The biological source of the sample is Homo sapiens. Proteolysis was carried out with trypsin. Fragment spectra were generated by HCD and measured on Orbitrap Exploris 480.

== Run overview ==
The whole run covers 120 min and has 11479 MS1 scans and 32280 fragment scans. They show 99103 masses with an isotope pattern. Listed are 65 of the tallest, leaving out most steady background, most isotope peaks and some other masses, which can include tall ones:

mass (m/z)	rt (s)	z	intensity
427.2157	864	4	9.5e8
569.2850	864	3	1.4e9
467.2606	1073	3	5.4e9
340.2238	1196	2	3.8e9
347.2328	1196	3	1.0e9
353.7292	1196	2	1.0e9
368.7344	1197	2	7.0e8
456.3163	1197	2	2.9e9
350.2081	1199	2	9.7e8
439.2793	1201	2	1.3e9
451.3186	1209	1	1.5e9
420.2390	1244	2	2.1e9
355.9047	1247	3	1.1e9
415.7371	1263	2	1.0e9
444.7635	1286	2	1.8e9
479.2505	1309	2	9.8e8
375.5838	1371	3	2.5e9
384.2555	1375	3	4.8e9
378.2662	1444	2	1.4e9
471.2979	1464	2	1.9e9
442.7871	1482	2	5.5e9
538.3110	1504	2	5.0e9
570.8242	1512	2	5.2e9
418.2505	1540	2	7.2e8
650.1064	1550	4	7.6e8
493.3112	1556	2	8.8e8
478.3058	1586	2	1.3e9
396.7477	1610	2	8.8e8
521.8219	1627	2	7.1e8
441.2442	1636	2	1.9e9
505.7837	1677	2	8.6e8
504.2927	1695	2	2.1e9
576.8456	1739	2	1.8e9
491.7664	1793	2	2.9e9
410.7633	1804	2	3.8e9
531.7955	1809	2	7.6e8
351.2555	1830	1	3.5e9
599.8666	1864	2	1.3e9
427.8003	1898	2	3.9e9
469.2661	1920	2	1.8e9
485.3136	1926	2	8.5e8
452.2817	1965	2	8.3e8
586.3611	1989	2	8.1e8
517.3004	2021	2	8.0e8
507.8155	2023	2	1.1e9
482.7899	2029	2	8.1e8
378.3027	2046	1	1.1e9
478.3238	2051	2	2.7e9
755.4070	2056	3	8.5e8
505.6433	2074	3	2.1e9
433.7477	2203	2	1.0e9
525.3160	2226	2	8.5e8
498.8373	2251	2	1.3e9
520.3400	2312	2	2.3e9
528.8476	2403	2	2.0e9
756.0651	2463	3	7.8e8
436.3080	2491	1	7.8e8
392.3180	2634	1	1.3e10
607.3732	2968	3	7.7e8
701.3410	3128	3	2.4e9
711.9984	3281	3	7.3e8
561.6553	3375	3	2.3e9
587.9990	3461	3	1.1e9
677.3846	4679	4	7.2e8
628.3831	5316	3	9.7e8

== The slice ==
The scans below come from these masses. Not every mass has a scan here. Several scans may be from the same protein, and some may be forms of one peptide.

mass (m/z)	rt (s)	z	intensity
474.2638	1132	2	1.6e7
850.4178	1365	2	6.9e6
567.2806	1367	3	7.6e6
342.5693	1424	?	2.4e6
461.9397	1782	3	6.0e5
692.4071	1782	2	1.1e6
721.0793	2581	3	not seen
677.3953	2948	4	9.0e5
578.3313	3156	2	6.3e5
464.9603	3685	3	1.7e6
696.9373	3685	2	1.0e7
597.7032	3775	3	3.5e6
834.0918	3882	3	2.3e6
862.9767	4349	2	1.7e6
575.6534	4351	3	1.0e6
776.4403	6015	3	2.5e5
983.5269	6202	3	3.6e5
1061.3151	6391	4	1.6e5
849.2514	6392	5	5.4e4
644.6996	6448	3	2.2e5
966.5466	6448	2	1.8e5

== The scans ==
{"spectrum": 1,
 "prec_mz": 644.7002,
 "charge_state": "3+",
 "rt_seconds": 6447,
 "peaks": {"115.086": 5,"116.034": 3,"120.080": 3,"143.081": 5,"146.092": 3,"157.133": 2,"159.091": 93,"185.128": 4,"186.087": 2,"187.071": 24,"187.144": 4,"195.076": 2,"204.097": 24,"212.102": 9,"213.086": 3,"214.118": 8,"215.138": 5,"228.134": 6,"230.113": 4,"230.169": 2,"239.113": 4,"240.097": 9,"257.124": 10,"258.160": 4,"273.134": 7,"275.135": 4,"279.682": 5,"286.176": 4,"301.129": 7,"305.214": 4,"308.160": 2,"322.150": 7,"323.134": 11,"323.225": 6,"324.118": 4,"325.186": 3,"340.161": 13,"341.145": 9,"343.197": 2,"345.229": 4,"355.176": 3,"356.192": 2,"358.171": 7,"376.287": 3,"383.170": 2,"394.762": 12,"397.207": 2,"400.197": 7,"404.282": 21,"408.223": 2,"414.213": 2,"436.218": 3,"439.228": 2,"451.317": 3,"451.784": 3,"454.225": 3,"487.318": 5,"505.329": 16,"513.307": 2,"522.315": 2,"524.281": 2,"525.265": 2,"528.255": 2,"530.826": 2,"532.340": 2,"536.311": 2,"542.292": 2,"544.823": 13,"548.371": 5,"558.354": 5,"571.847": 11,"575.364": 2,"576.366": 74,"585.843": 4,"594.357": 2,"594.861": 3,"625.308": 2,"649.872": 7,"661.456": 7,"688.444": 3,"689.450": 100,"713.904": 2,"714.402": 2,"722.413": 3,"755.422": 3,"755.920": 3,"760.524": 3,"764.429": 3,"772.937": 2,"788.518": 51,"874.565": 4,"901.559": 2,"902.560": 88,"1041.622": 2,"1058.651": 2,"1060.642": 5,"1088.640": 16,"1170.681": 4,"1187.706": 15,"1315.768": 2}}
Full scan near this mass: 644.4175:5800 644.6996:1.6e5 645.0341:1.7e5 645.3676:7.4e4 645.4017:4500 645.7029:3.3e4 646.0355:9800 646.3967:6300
Proposed peptide: [+304.2071]-VTALVNWVQQTLAAN (99%)
Protein: Chymotrypsinogen A (P00766, Bos taurus), a common contaminant
Fragment matches: y2 at 204.097, y3 at 275.135, b1 at 404.282, b2 at 505.329, b3 at 576.366, b4 at 689.450, b5 at 788.518, b6 at 902.560, b7 at 1088.640, b8 at 1187.706, b9 at 1315.768, y1-NH3 at 116.034, y2-H2O at 186.087, y2-NH3 at 187.071, y3-H2O at 257.124, b2-H2O at 487.318, b3-H2O at 558.354, b8-NH3 at 1170.681, a1 at 376.287, a3 at 548.371, a4 at 661.456, a5 at 760.524, a6 at 874.565, a7 at 1060.642, internal AA-CO at 115.086, internal AA at 143.081, internal AL-CO at 157.133, internal AL at 185.128, internal TL-CO at 187.144, internal QT-H2O at 212.102, internal VN at 214.118, internal TL at 215.138, internal VQ at 228.134, internal QT at 230.113, internal NW-CO at 273.134, internal TAL at 286.176, internal NW at 301.129, internal QTL-H2O at 325.186, internal QQT-H2O at 340.161, internal QTL at 343.197, internal VQQ at 356.192, internal QQT at 358.171, internal VNW at 400.197, internal WVQ at 414.213, internal NWVQ at 528.255, immonium W at 159.091, tag ion at 305.214

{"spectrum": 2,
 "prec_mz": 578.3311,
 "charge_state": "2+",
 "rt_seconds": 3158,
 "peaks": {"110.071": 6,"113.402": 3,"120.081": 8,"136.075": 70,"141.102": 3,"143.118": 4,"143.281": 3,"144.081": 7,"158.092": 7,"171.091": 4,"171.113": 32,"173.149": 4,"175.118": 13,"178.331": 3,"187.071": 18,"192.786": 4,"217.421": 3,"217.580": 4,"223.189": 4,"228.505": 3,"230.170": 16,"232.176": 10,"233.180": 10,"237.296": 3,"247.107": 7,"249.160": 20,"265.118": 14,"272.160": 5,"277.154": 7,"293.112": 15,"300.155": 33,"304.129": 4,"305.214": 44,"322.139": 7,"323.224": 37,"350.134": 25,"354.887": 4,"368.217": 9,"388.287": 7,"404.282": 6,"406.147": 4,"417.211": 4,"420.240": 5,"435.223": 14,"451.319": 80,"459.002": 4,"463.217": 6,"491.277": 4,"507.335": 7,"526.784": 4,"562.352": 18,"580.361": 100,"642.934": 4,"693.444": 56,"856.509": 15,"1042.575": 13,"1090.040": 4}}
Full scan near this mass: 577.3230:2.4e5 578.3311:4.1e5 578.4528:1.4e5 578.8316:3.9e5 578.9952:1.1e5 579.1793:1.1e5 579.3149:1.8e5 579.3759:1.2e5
Proposed peptide: IGEYLEK[+304.2071] (99%)
Protein: Cullin-associated NEDD8-dissociated protein 1 (CAND1, Q86VP6)
Fragment matches: y1 at 451.319, y2 at 580.361, y3 at 693.444, y4 at 856.509, y6 at 1042.575, b2 at 171.113, b3 at 300.155, b4 at 463.217, y2-H2O at 562.352, y4-NH3++ at 420.240, a2 at 143.118, a3 at 272.160, a4 at 435.223, internal GE at 187.071, internal YL-CO at 249.160, internal EY-CO at 265.118, internal YL at 277.154, internal EY at 293.112, internal GEY at 350.134, immonium Y at 136.075, tag ion at 305.214

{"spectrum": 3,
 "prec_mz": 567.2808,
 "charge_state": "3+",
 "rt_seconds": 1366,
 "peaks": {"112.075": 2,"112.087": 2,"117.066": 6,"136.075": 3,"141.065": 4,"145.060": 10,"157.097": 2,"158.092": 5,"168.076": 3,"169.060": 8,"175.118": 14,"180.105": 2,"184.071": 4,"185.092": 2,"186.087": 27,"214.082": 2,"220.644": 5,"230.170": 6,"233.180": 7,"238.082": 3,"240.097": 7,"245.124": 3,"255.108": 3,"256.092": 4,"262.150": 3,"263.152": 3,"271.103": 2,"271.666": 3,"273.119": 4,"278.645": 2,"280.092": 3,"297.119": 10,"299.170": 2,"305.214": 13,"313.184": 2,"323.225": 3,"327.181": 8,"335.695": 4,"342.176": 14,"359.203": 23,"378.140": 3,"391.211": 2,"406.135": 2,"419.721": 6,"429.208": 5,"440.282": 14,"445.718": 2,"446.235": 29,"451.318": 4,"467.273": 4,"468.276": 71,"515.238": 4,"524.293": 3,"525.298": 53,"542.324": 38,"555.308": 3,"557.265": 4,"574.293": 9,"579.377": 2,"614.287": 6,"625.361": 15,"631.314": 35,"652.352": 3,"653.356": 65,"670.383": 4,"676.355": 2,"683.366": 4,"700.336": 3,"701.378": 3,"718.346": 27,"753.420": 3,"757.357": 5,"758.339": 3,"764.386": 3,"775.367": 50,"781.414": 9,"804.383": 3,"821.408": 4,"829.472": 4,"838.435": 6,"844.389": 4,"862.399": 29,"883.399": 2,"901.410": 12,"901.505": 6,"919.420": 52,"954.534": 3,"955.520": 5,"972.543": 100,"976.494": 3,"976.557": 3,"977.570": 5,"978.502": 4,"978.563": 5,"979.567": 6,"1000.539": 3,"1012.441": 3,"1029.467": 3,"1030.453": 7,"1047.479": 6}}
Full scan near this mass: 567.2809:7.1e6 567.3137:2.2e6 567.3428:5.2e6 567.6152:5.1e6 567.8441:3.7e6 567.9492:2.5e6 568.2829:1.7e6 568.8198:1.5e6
Proposed peptide: [+304.2071]-YGQQGSGSGQSPSR (99%)
Protein: Hornerin (HRNR, Q86YZ3), a common contaminant
Fragment matches: y1 at 175.118, y2 at 262.150, y3 at 359.203, y3++ at 180.105, y4 at 446.235, y5 at 574.293, y6 at 631.314, y7 at 718.346, y8 at 775.367, y9 at 862.399, y10 at 919.420, y11 at 1047.479, b1 at 468.276, b2 at 525.298, b3 at 653.356, b4 at 781.414, b5 at 838.435, y1-NH3 at 158.092, y2-NH3 at 245.124, y3-NH3 at 342.176, y4-NH3 at 429.208, y5-NH3 at 557.265, y5-H2O++ at 278.645, y6-NH3 at 614.287, y7-H2O at 700.336, y8-H2O at 757.357, y8-NH3 at 758.339, y9-H2O at 844.389, y10-H2O at 901.410, y11-H2O at 1029.467, y11-NH3 at 1030.453, y11-H2O++ at 515.238, b4-NH3 at 764.386, b5-NH3 at 821.408, a1 at 440.282, a3 at 625.361, a4 at 753.420, internal GS-CO at 117.066, internal GS at 145.060, internal SP-CO at 157.097, internal SP at 185.092, internal GQ at 186.087, internal QGS-H2O at 255.108, internal QGS at 273.119, immonium R-NH3 at 112.087, immonium Y at 136.075, tag ion at 305.214

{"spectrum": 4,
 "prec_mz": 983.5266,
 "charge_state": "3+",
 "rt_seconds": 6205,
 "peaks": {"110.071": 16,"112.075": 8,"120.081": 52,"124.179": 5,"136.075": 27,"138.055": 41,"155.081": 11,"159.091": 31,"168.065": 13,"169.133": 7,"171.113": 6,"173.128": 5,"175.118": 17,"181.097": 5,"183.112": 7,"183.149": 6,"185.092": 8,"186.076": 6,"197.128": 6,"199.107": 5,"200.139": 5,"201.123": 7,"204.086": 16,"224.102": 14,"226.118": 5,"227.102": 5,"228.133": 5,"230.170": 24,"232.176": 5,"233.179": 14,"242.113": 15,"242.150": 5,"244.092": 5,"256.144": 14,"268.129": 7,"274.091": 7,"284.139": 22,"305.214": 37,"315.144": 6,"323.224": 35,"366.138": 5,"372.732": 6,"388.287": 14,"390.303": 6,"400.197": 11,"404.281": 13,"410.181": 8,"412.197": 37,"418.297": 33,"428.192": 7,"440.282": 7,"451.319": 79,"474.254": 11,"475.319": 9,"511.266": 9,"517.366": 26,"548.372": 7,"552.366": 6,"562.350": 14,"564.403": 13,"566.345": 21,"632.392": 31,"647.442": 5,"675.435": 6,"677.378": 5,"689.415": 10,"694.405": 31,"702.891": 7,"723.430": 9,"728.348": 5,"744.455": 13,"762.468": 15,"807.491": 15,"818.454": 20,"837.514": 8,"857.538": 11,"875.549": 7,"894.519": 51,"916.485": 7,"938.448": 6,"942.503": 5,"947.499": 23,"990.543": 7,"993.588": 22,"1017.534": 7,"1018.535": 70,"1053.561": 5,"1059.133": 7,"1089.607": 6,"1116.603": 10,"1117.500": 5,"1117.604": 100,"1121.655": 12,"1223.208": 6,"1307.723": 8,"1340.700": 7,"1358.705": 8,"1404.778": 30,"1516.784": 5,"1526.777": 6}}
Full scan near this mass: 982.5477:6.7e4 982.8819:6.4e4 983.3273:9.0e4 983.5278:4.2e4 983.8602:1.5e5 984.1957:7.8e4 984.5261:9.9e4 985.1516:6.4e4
Proposed peptide: [+304.2071]-IVN[+0.9840]GEEAVPGSWPWQVSLQDK[+304.2071] (99%)
Protein: Chymotrypsinogen A (P00766, Bos taurus), a common contaminant
Fragment matches: y1 at 451.319, y2 at 566.345, y3 at 694.405, y4 at 807.491, y5 at 894.519, y6 at 993.588, y7 at 1121.655, y8 at 1307.723, y9 at 1404.778, y9++ at 702.891, y13++ at 916.485, b1 at 418.297, b2 at 517.366, b3 at 632.392, b4 at 689.415, b5 at 818.454, b6 at 947.499, b7 at 1018.535, b8 at 1117.604, b11 at 1358.705, y3-NH3 at 677.378, b11-H2O at 1340.700, b12-H2O at 1526.777, a1 at 390.303, a7 at 990.543, a8 at 1089.607, internal PG at 155.081, internal VP-CO at 169.133, internal AV at 171.113, internal SL-CO at 173.128, internal SL-H2O at 183.112, internal VP at 197.128, internal QV-CO at 200.139, internal SL at 201.123, internal PGS-H2O at 224.102, internal QV at 228.133, internal PGS at 242.113, internal LQ at 242.150, internal QD at 244.092, internal WP-CO at 256.144, internal WP at 284.139, internal WQ at 315.144, internal PWQ at 412.197, internal PGSW at 428.192, internal PWQV at 511.266, immonium W at 159.091, tag ion at 305.214

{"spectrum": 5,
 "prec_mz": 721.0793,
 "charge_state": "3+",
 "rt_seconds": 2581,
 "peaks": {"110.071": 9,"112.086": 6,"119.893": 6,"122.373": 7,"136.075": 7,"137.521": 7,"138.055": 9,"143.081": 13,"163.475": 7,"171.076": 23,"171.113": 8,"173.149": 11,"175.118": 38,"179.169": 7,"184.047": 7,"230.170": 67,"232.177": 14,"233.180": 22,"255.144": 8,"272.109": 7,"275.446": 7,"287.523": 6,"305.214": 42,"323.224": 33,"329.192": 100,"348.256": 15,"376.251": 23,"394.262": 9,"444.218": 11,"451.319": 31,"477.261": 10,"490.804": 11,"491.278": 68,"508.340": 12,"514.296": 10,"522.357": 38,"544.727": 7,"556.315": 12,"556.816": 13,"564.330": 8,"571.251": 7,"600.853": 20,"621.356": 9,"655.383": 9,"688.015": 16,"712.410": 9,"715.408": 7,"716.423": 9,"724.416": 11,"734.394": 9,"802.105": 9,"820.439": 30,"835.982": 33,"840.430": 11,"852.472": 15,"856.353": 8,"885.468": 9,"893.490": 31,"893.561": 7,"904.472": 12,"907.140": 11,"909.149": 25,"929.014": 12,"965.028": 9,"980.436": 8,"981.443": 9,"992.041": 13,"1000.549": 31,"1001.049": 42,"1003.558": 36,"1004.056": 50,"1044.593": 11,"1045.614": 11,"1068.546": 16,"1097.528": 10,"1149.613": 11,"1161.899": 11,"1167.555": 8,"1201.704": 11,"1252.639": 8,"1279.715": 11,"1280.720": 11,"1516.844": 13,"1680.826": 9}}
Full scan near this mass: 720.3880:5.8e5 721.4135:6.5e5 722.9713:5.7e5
Proposed peptide: [+304.2071]-ADGK[+304.2071]ISEQSDAK[+304.2071] (99%)
Protein: ATP synthase F(1) complex subunit alpha, mitochondrial (ATP5F1A, P25705)
Fragment matches: y1 at 451.319, y2 at 522.357, y4 at 724.416, y5 at 852.472, y7 at 1068.546, y10++ at 835.982, y11++ at 893.490, b1 at 376.251, b2 at 491.278, b4++ at 490.804, b7++ at 655.383, b10++ at 820.439, a1 at 348.256, p-NH3+++ at 715.408, tag ion at 305.214

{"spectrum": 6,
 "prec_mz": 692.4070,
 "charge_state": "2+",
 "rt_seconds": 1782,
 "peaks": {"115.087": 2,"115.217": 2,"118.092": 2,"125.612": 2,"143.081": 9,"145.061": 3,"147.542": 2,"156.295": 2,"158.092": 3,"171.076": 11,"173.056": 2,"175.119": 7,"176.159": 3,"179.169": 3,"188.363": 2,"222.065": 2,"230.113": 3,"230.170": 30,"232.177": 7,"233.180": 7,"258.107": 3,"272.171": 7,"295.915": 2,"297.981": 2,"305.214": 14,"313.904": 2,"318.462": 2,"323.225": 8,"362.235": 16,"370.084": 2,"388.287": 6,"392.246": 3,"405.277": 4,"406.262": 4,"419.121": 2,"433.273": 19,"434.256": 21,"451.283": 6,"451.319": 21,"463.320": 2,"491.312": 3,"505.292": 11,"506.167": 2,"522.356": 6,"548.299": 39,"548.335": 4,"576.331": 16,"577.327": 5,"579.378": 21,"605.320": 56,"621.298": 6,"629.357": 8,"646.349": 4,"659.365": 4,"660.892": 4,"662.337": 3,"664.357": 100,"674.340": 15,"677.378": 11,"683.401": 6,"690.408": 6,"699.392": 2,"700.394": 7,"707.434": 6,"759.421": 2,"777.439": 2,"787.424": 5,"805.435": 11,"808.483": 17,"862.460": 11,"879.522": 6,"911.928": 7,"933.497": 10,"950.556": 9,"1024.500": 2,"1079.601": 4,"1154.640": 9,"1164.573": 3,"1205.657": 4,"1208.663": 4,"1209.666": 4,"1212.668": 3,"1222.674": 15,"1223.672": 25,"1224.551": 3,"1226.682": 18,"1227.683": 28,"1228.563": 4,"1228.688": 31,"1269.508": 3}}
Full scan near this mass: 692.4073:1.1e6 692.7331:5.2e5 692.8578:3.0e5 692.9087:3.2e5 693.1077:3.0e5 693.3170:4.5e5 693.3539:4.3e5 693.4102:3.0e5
Proposed peptide: [+304.2071]-EAATQGAK[+304.2071] (99%)
Protein: Omega-amidase NIT2 (NIT2, Q9NQR4)
Fragment matches: y1 at 451.319, y2 at 522.356, y3 at 579.378, y4 at 707.434, y5 at 808.483, y6 at 879.522, y7 at 950.556, b1 at 434.256, b2 at 505.292, b3 at 576.331, b4 at 677.378, b5 at 805.435, b6 at 862.460, b7 at 933.497, y4-NH3 at 690.408, b4-H2O at 659.365, b5-H2O at 787.424, a1 at 406.262, a3 at 548.335, a5 at 777.439, p-H2O++ at 683.401, tag ion at 305.214

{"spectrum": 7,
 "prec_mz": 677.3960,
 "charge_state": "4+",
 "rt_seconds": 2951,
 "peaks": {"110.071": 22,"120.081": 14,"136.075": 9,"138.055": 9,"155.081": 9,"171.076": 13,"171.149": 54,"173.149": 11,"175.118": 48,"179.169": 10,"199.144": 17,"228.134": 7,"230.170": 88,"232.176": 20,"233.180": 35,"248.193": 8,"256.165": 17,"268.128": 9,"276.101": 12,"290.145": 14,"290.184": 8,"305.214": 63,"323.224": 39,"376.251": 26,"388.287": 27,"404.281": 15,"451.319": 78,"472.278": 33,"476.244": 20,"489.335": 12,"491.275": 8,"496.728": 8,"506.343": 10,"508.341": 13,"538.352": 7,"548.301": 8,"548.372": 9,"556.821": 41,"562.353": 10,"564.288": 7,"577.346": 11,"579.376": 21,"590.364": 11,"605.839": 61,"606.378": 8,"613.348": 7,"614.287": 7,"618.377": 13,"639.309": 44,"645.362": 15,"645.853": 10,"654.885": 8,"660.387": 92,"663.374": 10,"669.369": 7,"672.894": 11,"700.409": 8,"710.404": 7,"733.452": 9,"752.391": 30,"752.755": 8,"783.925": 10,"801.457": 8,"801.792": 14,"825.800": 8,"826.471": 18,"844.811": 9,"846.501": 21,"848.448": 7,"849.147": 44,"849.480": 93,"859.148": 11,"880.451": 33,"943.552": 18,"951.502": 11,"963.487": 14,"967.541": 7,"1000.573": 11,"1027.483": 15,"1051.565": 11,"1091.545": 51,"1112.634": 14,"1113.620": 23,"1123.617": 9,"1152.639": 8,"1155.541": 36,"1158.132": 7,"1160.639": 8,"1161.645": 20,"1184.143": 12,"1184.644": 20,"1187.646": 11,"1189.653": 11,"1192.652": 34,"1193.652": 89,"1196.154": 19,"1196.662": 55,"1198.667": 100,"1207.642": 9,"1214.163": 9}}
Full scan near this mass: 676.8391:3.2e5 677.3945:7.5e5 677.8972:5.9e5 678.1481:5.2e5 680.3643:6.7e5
Proposed peptide: [+304.2071]-ALEK[+304.2071]EEEEEK[+304.2071]QK[+304.2071] (90%)
Protein: Pre-mRNA-processing factor 40 homolog A (PRPF40A, O75400)
Fragment matches: y1 at 451.319, y2 at 579.376, y3++ at 506.343, b1 at 376.251, b2 at 489.335, b3 at 618.377, b5++ at 590.364, b6++ at 654.885, b8++ at 783.925, b9++ at 848.448, b11+++ at 752.755, y2-NH3 at 562.353, b7-H2O++ at 710.404, p-H2O++++ at 672.894, tag ion at 305.214

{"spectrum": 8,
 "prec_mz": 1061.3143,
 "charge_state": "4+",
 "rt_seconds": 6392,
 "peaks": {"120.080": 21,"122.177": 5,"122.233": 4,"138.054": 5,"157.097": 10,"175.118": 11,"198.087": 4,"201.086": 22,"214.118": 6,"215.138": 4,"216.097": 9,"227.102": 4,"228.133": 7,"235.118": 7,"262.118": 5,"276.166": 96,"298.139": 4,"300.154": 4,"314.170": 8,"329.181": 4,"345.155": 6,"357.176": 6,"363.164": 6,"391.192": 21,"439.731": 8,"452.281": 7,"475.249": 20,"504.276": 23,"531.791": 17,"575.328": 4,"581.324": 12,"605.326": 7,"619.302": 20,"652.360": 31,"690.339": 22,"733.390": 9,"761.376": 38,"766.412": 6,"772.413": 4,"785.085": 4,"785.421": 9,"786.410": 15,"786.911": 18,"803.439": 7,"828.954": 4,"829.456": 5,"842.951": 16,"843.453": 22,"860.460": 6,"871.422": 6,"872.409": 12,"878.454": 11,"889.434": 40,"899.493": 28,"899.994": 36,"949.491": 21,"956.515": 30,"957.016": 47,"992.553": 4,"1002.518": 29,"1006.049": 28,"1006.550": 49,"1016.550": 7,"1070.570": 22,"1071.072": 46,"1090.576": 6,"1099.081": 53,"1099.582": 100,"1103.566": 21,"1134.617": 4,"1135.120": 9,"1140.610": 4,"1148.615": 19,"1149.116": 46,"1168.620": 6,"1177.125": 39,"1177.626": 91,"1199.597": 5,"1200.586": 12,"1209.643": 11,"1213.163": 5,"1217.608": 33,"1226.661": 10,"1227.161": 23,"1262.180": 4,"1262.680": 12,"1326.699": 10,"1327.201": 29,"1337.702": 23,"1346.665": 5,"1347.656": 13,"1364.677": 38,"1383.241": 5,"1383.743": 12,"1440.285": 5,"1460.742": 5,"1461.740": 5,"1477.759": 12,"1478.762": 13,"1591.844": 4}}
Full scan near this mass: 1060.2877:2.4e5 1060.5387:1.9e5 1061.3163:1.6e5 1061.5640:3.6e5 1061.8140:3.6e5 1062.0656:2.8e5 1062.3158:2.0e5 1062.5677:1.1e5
Proposed peptide: [+304.2071]-FEAPEALFQPHLINVEGVGVAELLFNTIQAADIDTR (99%)
Protein: Actin-related protein 2 (ACTR2, P61160)
Fragment matches: y1 at 175.118, y2 at 276.166, y3 at 391.192, y4 at 504.276, y5 at 619.302, y6 at 690.339, y7 at 761.376, y8 at 889.434, y9 at 1002.518, y10 at 1103.566, y11 at 1217.608, y12 at 1364.677, y13 at 1477.759, b1 at 452.281, b2 at 581.324, b3 at 652.360, b5 at 878.454, b6 at 949.491, b8 at 1209.643, b9 at 1337.702, b11++ at 786.410, b12++ at 842.951, b13++ at 899.493, b14++ at 956.515, b15++ at 1006.049, b16++ at 1070.570, b17++ at 1099.081, b18++ at 1148.615, b19++ at 1177.125, b20++ at 1226.661, b21++ at 1262.180, b22++ at 1326.699, b23++ at 1383.241, y8-H2O at 871.422, y8-NH3 at 872.409, y11-H2O at 1199.597, y11-NH3 at 1200.586, y12-H2O at 1346.665, y12-NH3 at 1347.656, y13-NH3 at 1460.742, y25-H2O++ at 1327.201, b17-NH3++ at 1090.576, b19-NH3++ at 1168.620, internal GV at 157.097, internal NT-H2O at 198.087, internal EA at 201.086, internal NV at 214.118, internal TI at 215.138, internal NT at 216.097, internal PE at 227.102, internal IN at 228.133, internal PH at 235.118, internal FN at 262.118, internal EAP at 298.139, internal VAE at 300.154, internal EAL at 314.170, internal NTI at 329.181, internal FNT-H2O at 345.155, internal GVAE at 357.176, internal FNT at 363.164, internal PHLIN at 575.328, immonium F at 120.080, b11++ isotope at 786.911, b12++ isotope at 843.453, b13++ isotope at 899.994, b14++ isotope at 957.016, b15++ isotope at 1006.550, b16++ isotope at 1071.072, b17++ isotope at 1099.582, b18++ isotope at 1149.116, b19++ isotope at 1177.626, b20++ isotope at 1227.161, b21++ isotope at 1262.680, b23++ isotope at 1383.743, y13-NH3 isotope at 1461.740, y13 isotope at 1478.762

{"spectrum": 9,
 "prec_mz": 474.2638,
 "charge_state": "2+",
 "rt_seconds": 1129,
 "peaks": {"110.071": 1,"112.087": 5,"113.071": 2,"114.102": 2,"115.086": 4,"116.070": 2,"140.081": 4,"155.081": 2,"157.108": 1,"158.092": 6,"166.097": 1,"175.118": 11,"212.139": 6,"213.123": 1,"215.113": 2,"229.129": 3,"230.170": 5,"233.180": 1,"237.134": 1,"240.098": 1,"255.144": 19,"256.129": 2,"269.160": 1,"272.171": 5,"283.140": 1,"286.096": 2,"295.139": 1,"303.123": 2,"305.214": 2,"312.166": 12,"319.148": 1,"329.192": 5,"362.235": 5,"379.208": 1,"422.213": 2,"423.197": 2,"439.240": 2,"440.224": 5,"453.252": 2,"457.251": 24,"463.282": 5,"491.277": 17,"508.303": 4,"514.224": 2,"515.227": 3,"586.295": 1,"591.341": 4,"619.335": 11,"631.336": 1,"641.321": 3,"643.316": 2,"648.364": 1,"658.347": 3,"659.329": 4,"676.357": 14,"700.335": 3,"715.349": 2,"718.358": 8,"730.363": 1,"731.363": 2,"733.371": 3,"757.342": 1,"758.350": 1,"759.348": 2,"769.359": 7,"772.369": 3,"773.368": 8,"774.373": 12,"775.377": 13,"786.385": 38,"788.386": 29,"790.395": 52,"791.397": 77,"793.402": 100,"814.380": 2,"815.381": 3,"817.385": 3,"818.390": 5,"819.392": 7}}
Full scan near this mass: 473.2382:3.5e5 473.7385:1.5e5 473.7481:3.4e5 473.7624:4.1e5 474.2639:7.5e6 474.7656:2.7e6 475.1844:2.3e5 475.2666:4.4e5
Proposed peptide: not identified

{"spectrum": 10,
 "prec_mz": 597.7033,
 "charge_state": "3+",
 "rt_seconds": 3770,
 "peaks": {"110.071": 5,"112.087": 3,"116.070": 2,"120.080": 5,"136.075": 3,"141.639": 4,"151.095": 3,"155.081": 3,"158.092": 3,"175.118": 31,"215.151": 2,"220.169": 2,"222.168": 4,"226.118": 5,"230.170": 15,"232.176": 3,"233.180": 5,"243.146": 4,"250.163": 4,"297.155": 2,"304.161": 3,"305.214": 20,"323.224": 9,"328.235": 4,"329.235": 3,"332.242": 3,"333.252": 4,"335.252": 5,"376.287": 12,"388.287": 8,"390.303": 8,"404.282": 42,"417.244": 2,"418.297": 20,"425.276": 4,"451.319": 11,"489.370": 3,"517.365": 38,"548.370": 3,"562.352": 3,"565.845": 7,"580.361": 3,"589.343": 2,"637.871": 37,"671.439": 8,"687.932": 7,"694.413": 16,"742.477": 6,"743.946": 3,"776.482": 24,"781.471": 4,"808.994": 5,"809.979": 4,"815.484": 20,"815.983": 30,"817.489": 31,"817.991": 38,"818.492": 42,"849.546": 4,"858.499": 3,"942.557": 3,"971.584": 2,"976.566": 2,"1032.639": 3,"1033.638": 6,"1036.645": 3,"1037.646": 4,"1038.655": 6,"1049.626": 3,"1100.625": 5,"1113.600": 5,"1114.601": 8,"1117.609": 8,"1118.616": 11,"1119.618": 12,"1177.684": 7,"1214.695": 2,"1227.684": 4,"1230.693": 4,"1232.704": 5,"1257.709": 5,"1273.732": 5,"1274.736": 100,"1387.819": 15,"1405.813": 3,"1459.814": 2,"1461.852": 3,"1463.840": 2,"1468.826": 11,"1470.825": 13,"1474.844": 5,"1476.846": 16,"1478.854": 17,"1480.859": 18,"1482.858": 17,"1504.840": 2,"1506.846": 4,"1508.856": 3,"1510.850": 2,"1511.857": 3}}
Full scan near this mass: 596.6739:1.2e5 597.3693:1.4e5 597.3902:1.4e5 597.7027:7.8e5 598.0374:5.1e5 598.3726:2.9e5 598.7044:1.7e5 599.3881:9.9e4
Proposed peptide: [+304.2071]-VIPGAAEK[+304.2071]IER (99%)
Protein: Septin-2 (SEPTIN2, Q15019)
Fragment matches: y1 at 175.118, y2 at 304.161, y3 at 417.244, y4 at 849.546, y4++ at 425.276, y6 at 1049.626, y8 at 1177.684, y8++ at 589.343, y9 at 1274.736, y9++ at 637.871, y10 at 1387.819, y10++ at 694.413, b1 at 404.282, b2 at 517.365, b4 at 671.439, b5 at 742.477, b7 at 942.557, b8++ at 687.932, b10++ at 808.994, y1-NH3 at 158.092, y9-NH3 at 1257.709, a1 at 376.287, a2 at 489.370, internal PGA at 226.118, internal PGAA at 297.155, internal PGAAEK[+304.2071] at 858.499, immonium R-NH3 at 112.087, tag ion at 305.214

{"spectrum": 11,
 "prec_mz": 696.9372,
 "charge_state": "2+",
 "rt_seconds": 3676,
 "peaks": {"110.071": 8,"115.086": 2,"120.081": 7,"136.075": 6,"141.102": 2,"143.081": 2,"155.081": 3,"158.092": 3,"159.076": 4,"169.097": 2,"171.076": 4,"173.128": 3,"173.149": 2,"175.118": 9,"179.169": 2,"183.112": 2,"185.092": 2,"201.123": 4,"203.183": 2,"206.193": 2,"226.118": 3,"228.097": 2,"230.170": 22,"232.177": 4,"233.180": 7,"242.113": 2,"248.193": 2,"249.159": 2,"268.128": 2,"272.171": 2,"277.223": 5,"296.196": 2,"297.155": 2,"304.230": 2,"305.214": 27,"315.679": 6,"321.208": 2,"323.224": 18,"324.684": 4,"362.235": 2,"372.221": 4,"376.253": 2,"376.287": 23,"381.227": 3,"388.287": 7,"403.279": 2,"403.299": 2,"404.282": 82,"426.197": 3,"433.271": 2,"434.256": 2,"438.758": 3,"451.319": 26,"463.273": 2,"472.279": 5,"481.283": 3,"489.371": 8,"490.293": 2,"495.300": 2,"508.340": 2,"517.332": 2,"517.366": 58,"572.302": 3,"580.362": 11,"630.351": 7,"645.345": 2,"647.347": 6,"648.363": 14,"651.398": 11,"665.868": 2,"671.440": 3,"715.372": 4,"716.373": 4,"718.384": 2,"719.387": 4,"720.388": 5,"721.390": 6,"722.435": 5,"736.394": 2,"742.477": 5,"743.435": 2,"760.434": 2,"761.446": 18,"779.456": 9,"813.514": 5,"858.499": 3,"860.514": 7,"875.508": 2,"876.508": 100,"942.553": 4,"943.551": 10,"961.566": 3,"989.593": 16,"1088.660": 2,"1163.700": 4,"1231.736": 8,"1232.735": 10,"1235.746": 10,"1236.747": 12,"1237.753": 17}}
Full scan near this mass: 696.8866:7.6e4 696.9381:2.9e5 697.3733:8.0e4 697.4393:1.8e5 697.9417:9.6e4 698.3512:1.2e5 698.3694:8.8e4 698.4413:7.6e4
Against scan 10, this peptide measures about 398.23 Da lighter. Shared peaks include scan 10's b1, b2, b4, b5 and b7. Shifted by that mass, divided by the ion's charge: scan 10's y4 to 451.319 (y1 here), y6 to 651.398 (y3 here), y8 to 779.456 (y5 here), y9 to 876.508 (y6 here), y9++ to 438.758 (y6++ here).
Proposed peptide: [+304.2071]-VIPGAAEK[+304.2071] (99%)
Protein: Septin-2 (SEPTIN2, Q15019)
Fragment matches: y1 at 451.319, y2 at 580.362, y3 at 651.398, y4 at 722.435, y5 at 779.456, y6 at 876.508, y6++ at 438.758, y7 at 989.593, y7++ at 495.300, b1 at 404.282, b2 at 517.366, b4 at 671.440, b5 at 742.477, b6 at 813.514, b7 at 942.553, y5-H2O at 761.446, y5-H2O++ at 381.227, y6-H2O at 858.499, a1 at 376.287, a2 at 489.371, internal AA-CO at 115.086, internal AA at 143.081, internal PG at 155.081, internal PGA at 226.118, internal PGAA at 297.155, internal PGAAE at 426.197, tag ion at 305.214

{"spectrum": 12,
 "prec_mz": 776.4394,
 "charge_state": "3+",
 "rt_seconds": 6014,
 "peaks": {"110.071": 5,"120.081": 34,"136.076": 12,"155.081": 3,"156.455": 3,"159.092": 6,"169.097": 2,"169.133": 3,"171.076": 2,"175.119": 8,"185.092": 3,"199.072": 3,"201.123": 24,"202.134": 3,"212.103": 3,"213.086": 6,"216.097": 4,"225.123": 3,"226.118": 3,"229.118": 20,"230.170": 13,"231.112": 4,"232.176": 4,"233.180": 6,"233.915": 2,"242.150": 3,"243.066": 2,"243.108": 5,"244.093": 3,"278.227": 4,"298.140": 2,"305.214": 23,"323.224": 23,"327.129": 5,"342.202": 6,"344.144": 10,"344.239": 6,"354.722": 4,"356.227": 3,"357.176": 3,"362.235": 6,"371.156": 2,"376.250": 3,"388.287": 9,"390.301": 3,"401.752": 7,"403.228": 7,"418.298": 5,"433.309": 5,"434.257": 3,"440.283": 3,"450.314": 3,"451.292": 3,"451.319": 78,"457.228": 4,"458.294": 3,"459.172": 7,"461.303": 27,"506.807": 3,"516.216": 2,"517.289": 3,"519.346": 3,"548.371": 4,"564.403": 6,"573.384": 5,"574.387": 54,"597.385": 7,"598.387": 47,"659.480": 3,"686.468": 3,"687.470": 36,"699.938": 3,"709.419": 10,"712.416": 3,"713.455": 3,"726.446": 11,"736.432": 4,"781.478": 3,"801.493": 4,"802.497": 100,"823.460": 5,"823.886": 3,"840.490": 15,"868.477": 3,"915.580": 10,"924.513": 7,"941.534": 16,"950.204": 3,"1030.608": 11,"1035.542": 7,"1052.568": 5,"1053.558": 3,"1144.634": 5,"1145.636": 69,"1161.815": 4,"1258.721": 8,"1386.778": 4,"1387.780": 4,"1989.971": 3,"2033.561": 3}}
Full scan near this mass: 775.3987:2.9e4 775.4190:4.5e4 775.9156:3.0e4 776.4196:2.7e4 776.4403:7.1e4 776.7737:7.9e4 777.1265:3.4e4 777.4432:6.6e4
Proposed peptide: [+304.2071]-GVLLDIDDLQTNQFK[+304.2071] (99%)
Protein: Ras GTPase-activating-like protein IQGAP2 (IQGAP2, Q13576)
Fragment matches: y1 at 451.319, y2 at 598.387, y3 at 726.446, y4 at 840.490, y5 at 941.534, b1 at 362.235, b2 at 461.303, b3 at 574.387, b4 at 687.470, b5 at 802.497, b6 at 915.580, b7 at 1030.608, b8 at 1145.636, b9 at 1258.721, b10 at 1386.778, y3-NH3 at 709.419, y4-NH3 at 823.460, y5-NH3 at 924.513, y6-NH3 at 1052.568, a2 at 433.309, a4 at 659.480, internal LD-CO at 201.123, internal TN at 216.097, internal LD at 229.118, internal LQ at 242.150, internal NQ at 243.108, internal LLD at 342.202, internal DID at 344.144, internal DLQ at 357.176, internal LDID at 457.228, internal DIDD at 459.172, immonium F at 120.081, tag ion at 305.214, b10 isotope at 1387.780

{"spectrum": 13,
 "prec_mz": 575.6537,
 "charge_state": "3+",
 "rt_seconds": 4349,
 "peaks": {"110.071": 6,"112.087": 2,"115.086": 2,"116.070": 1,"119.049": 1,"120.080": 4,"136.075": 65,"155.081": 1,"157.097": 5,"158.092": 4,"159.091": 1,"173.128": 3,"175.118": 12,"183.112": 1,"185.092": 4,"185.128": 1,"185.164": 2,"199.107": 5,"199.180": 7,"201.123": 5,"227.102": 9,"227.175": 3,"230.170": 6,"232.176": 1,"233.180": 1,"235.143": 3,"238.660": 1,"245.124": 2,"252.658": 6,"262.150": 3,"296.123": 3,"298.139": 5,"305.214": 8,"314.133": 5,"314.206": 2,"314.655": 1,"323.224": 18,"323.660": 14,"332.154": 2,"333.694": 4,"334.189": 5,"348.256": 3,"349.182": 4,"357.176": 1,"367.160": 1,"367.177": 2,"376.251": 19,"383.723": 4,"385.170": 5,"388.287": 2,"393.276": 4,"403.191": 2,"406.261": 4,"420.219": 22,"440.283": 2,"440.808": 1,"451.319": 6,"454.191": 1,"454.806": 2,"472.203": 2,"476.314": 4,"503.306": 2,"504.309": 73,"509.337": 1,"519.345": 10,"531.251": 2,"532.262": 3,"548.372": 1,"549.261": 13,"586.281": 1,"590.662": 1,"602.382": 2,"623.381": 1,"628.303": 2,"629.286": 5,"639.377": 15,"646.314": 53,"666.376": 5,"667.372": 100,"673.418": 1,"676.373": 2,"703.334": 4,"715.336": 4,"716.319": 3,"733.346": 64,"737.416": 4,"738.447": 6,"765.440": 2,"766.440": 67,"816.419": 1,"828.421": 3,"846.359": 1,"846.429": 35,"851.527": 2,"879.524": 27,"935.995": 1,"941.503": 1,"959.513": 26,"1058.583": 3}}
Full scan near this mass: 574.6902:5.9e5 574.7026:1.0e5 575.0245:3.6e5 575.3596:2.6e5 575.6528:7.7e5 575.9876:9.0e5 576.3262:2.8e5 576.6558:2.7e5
Proposed peptide: [+304.2071]-AQYVLISPEASSR (99%)
Protein: Phosphatidylinositol-glycan-specific phospholipase D (GPLD1, P80108)
Fragment matches: y1 at 175.118, y2 at 262.150, y3 at 349.182, y4 at 420.219, y5 at 549.261, y6 at 646.314, y6++ at 323.660, y7 at 733.346, y7++ at 367.177, y8 at 846.429, y9 at 959.513, y10 at 1058.583, b1 at 376.251, b2 at 504.309, b3 at 667.372, b4 at 766.440, b5 at 879.524, y1-NH3 at 158.092, y2-NH3 at 245.124, y3-NH3 at 332.154, y4-NH3 at 403.191, y5-H2O at 531.251, y6-H2O at 628.303, y6-NH3 at 629.286, y6-H2O++ at 314.655, y7-H2O at 715.336, y7-NH3 at 716.319, y8-H2O at 828.421, y9-H2O at 941.503, a1 at 348.256, a2 at 476.314, a3 at 639.377, a4 at 738.447, a5 at 851.527, internal SP-CO at 157.097, internal IS-CO at 173.128, internal IS-H2O at 183.112, internal SP at 185.092, internal PE-CO at 199.107, internal LI-CO at 199.180, internal IS at 201.123, internal PE at 227.102, internal LI at 227.175, internal SPE-H2O at 296.123, internal PEA at 298.139, internal SPE at 314.133, internal LIS at 314.206, internal SPEA at 385.170, internal PEASS at 472.203, immonium R-NH3 at 112.087, immonium Y at 136.075, tag ion at 305.214

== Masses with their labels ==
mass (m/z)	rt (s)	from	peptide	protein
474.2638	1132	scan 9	unassigned	-
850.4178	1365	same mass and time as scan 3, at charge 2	[+304.2071]-YGQQGSGSGQSPSR	HRNR, a contaminant
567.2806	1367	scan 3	[+304.2071]-YGQQGSGSGQSPSR	HRNR, a contaminant
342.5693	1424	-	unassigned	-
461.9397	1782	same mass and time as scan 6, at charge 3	[+304.2071]-EAATQGAK[+304.2071]	NIT2
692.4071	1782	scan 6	[+304.2071]-EAATQGAK[+304.2071]	NIT2
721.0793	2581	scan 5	[+304.2071]-ADGK[+304.2071]ISEQSDAK[+304.2071]	ATP5F1A
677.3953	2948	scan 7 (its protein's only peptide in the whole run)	[+304.2071]-ALEK[+304.2071]EEEEEK[+304.2071]QK[+304.2071]	PRPF40A (rests on one peptide)
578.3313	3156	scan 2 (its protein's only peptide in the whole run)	IGEYLEK[+304.2071]	CAND1 (rests on one peptide)
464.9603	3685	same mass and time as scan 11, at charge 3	[+304.2071]-VIPGAAEK[+304.2071]	SEPTIN2
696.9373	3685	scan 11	[+304.2071]-VIPGAAEK[+304.2071]	SEPTIN2
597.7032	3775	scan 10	[+304.2071]-VIPGAAEK[+304.2071]IER	SEPTIN2
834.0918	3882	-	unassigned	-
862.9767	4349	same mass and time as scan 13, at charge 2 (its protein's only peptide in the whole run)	[+304.2071]-AQYVLISPEASSR	GPLD1 (rests on one peptide)
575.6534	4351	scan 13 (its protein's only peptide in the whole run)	[+304.2071]-AQYVLISPEASSR	GPLD1 (rests on one peptide)
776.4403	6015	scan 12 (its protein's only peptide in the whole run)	[+304.2071]-GVLLDIDDLQTNQFK[+304.2071]	IQGAP2 (rests on one peptide)
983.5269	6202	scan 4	[+304.2071]-IVN[+0.9840]GEEAVPGSWPWQVSLQDK[+304.2071]	Chymotrypsinogen A (P00766) of Bos taurus, a contaminant
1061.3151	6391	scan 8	[+304.2071]-FEAPEALFQPHLINVEGVGVAELLFNTIQAADIDTR	ACTR2
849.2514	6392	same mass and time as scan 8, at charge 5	[+304.2071]-FEAPEALFQPHLINVEGVGVAELLFNTIQAADIDTR	ACTR2
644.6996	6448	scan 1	[+304.2071]-VTALVNWVQQTLAAN	Chymotrypsinogen A (P00766) of Bos taurus, a contaminant
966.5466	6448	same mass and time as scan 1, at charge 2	[+304.2071]-VTALVNWVQQTLAAN	Chymotrypsinogen A (P00766) of Bos taurus, a contaminant

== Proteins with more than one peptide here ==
- Scans 1 and 4: 2 peptides of Chymotrypsinogen A (P00766, Bos taurus), a common contaminant. These scans cover residues 16-36 and 231-245 of its 245 residues.
- Scans 10 and 11: 2 peptides of Septin-2 (SEPTIN2, Q15019). These scans cover residues 67-77 of its 361 residues.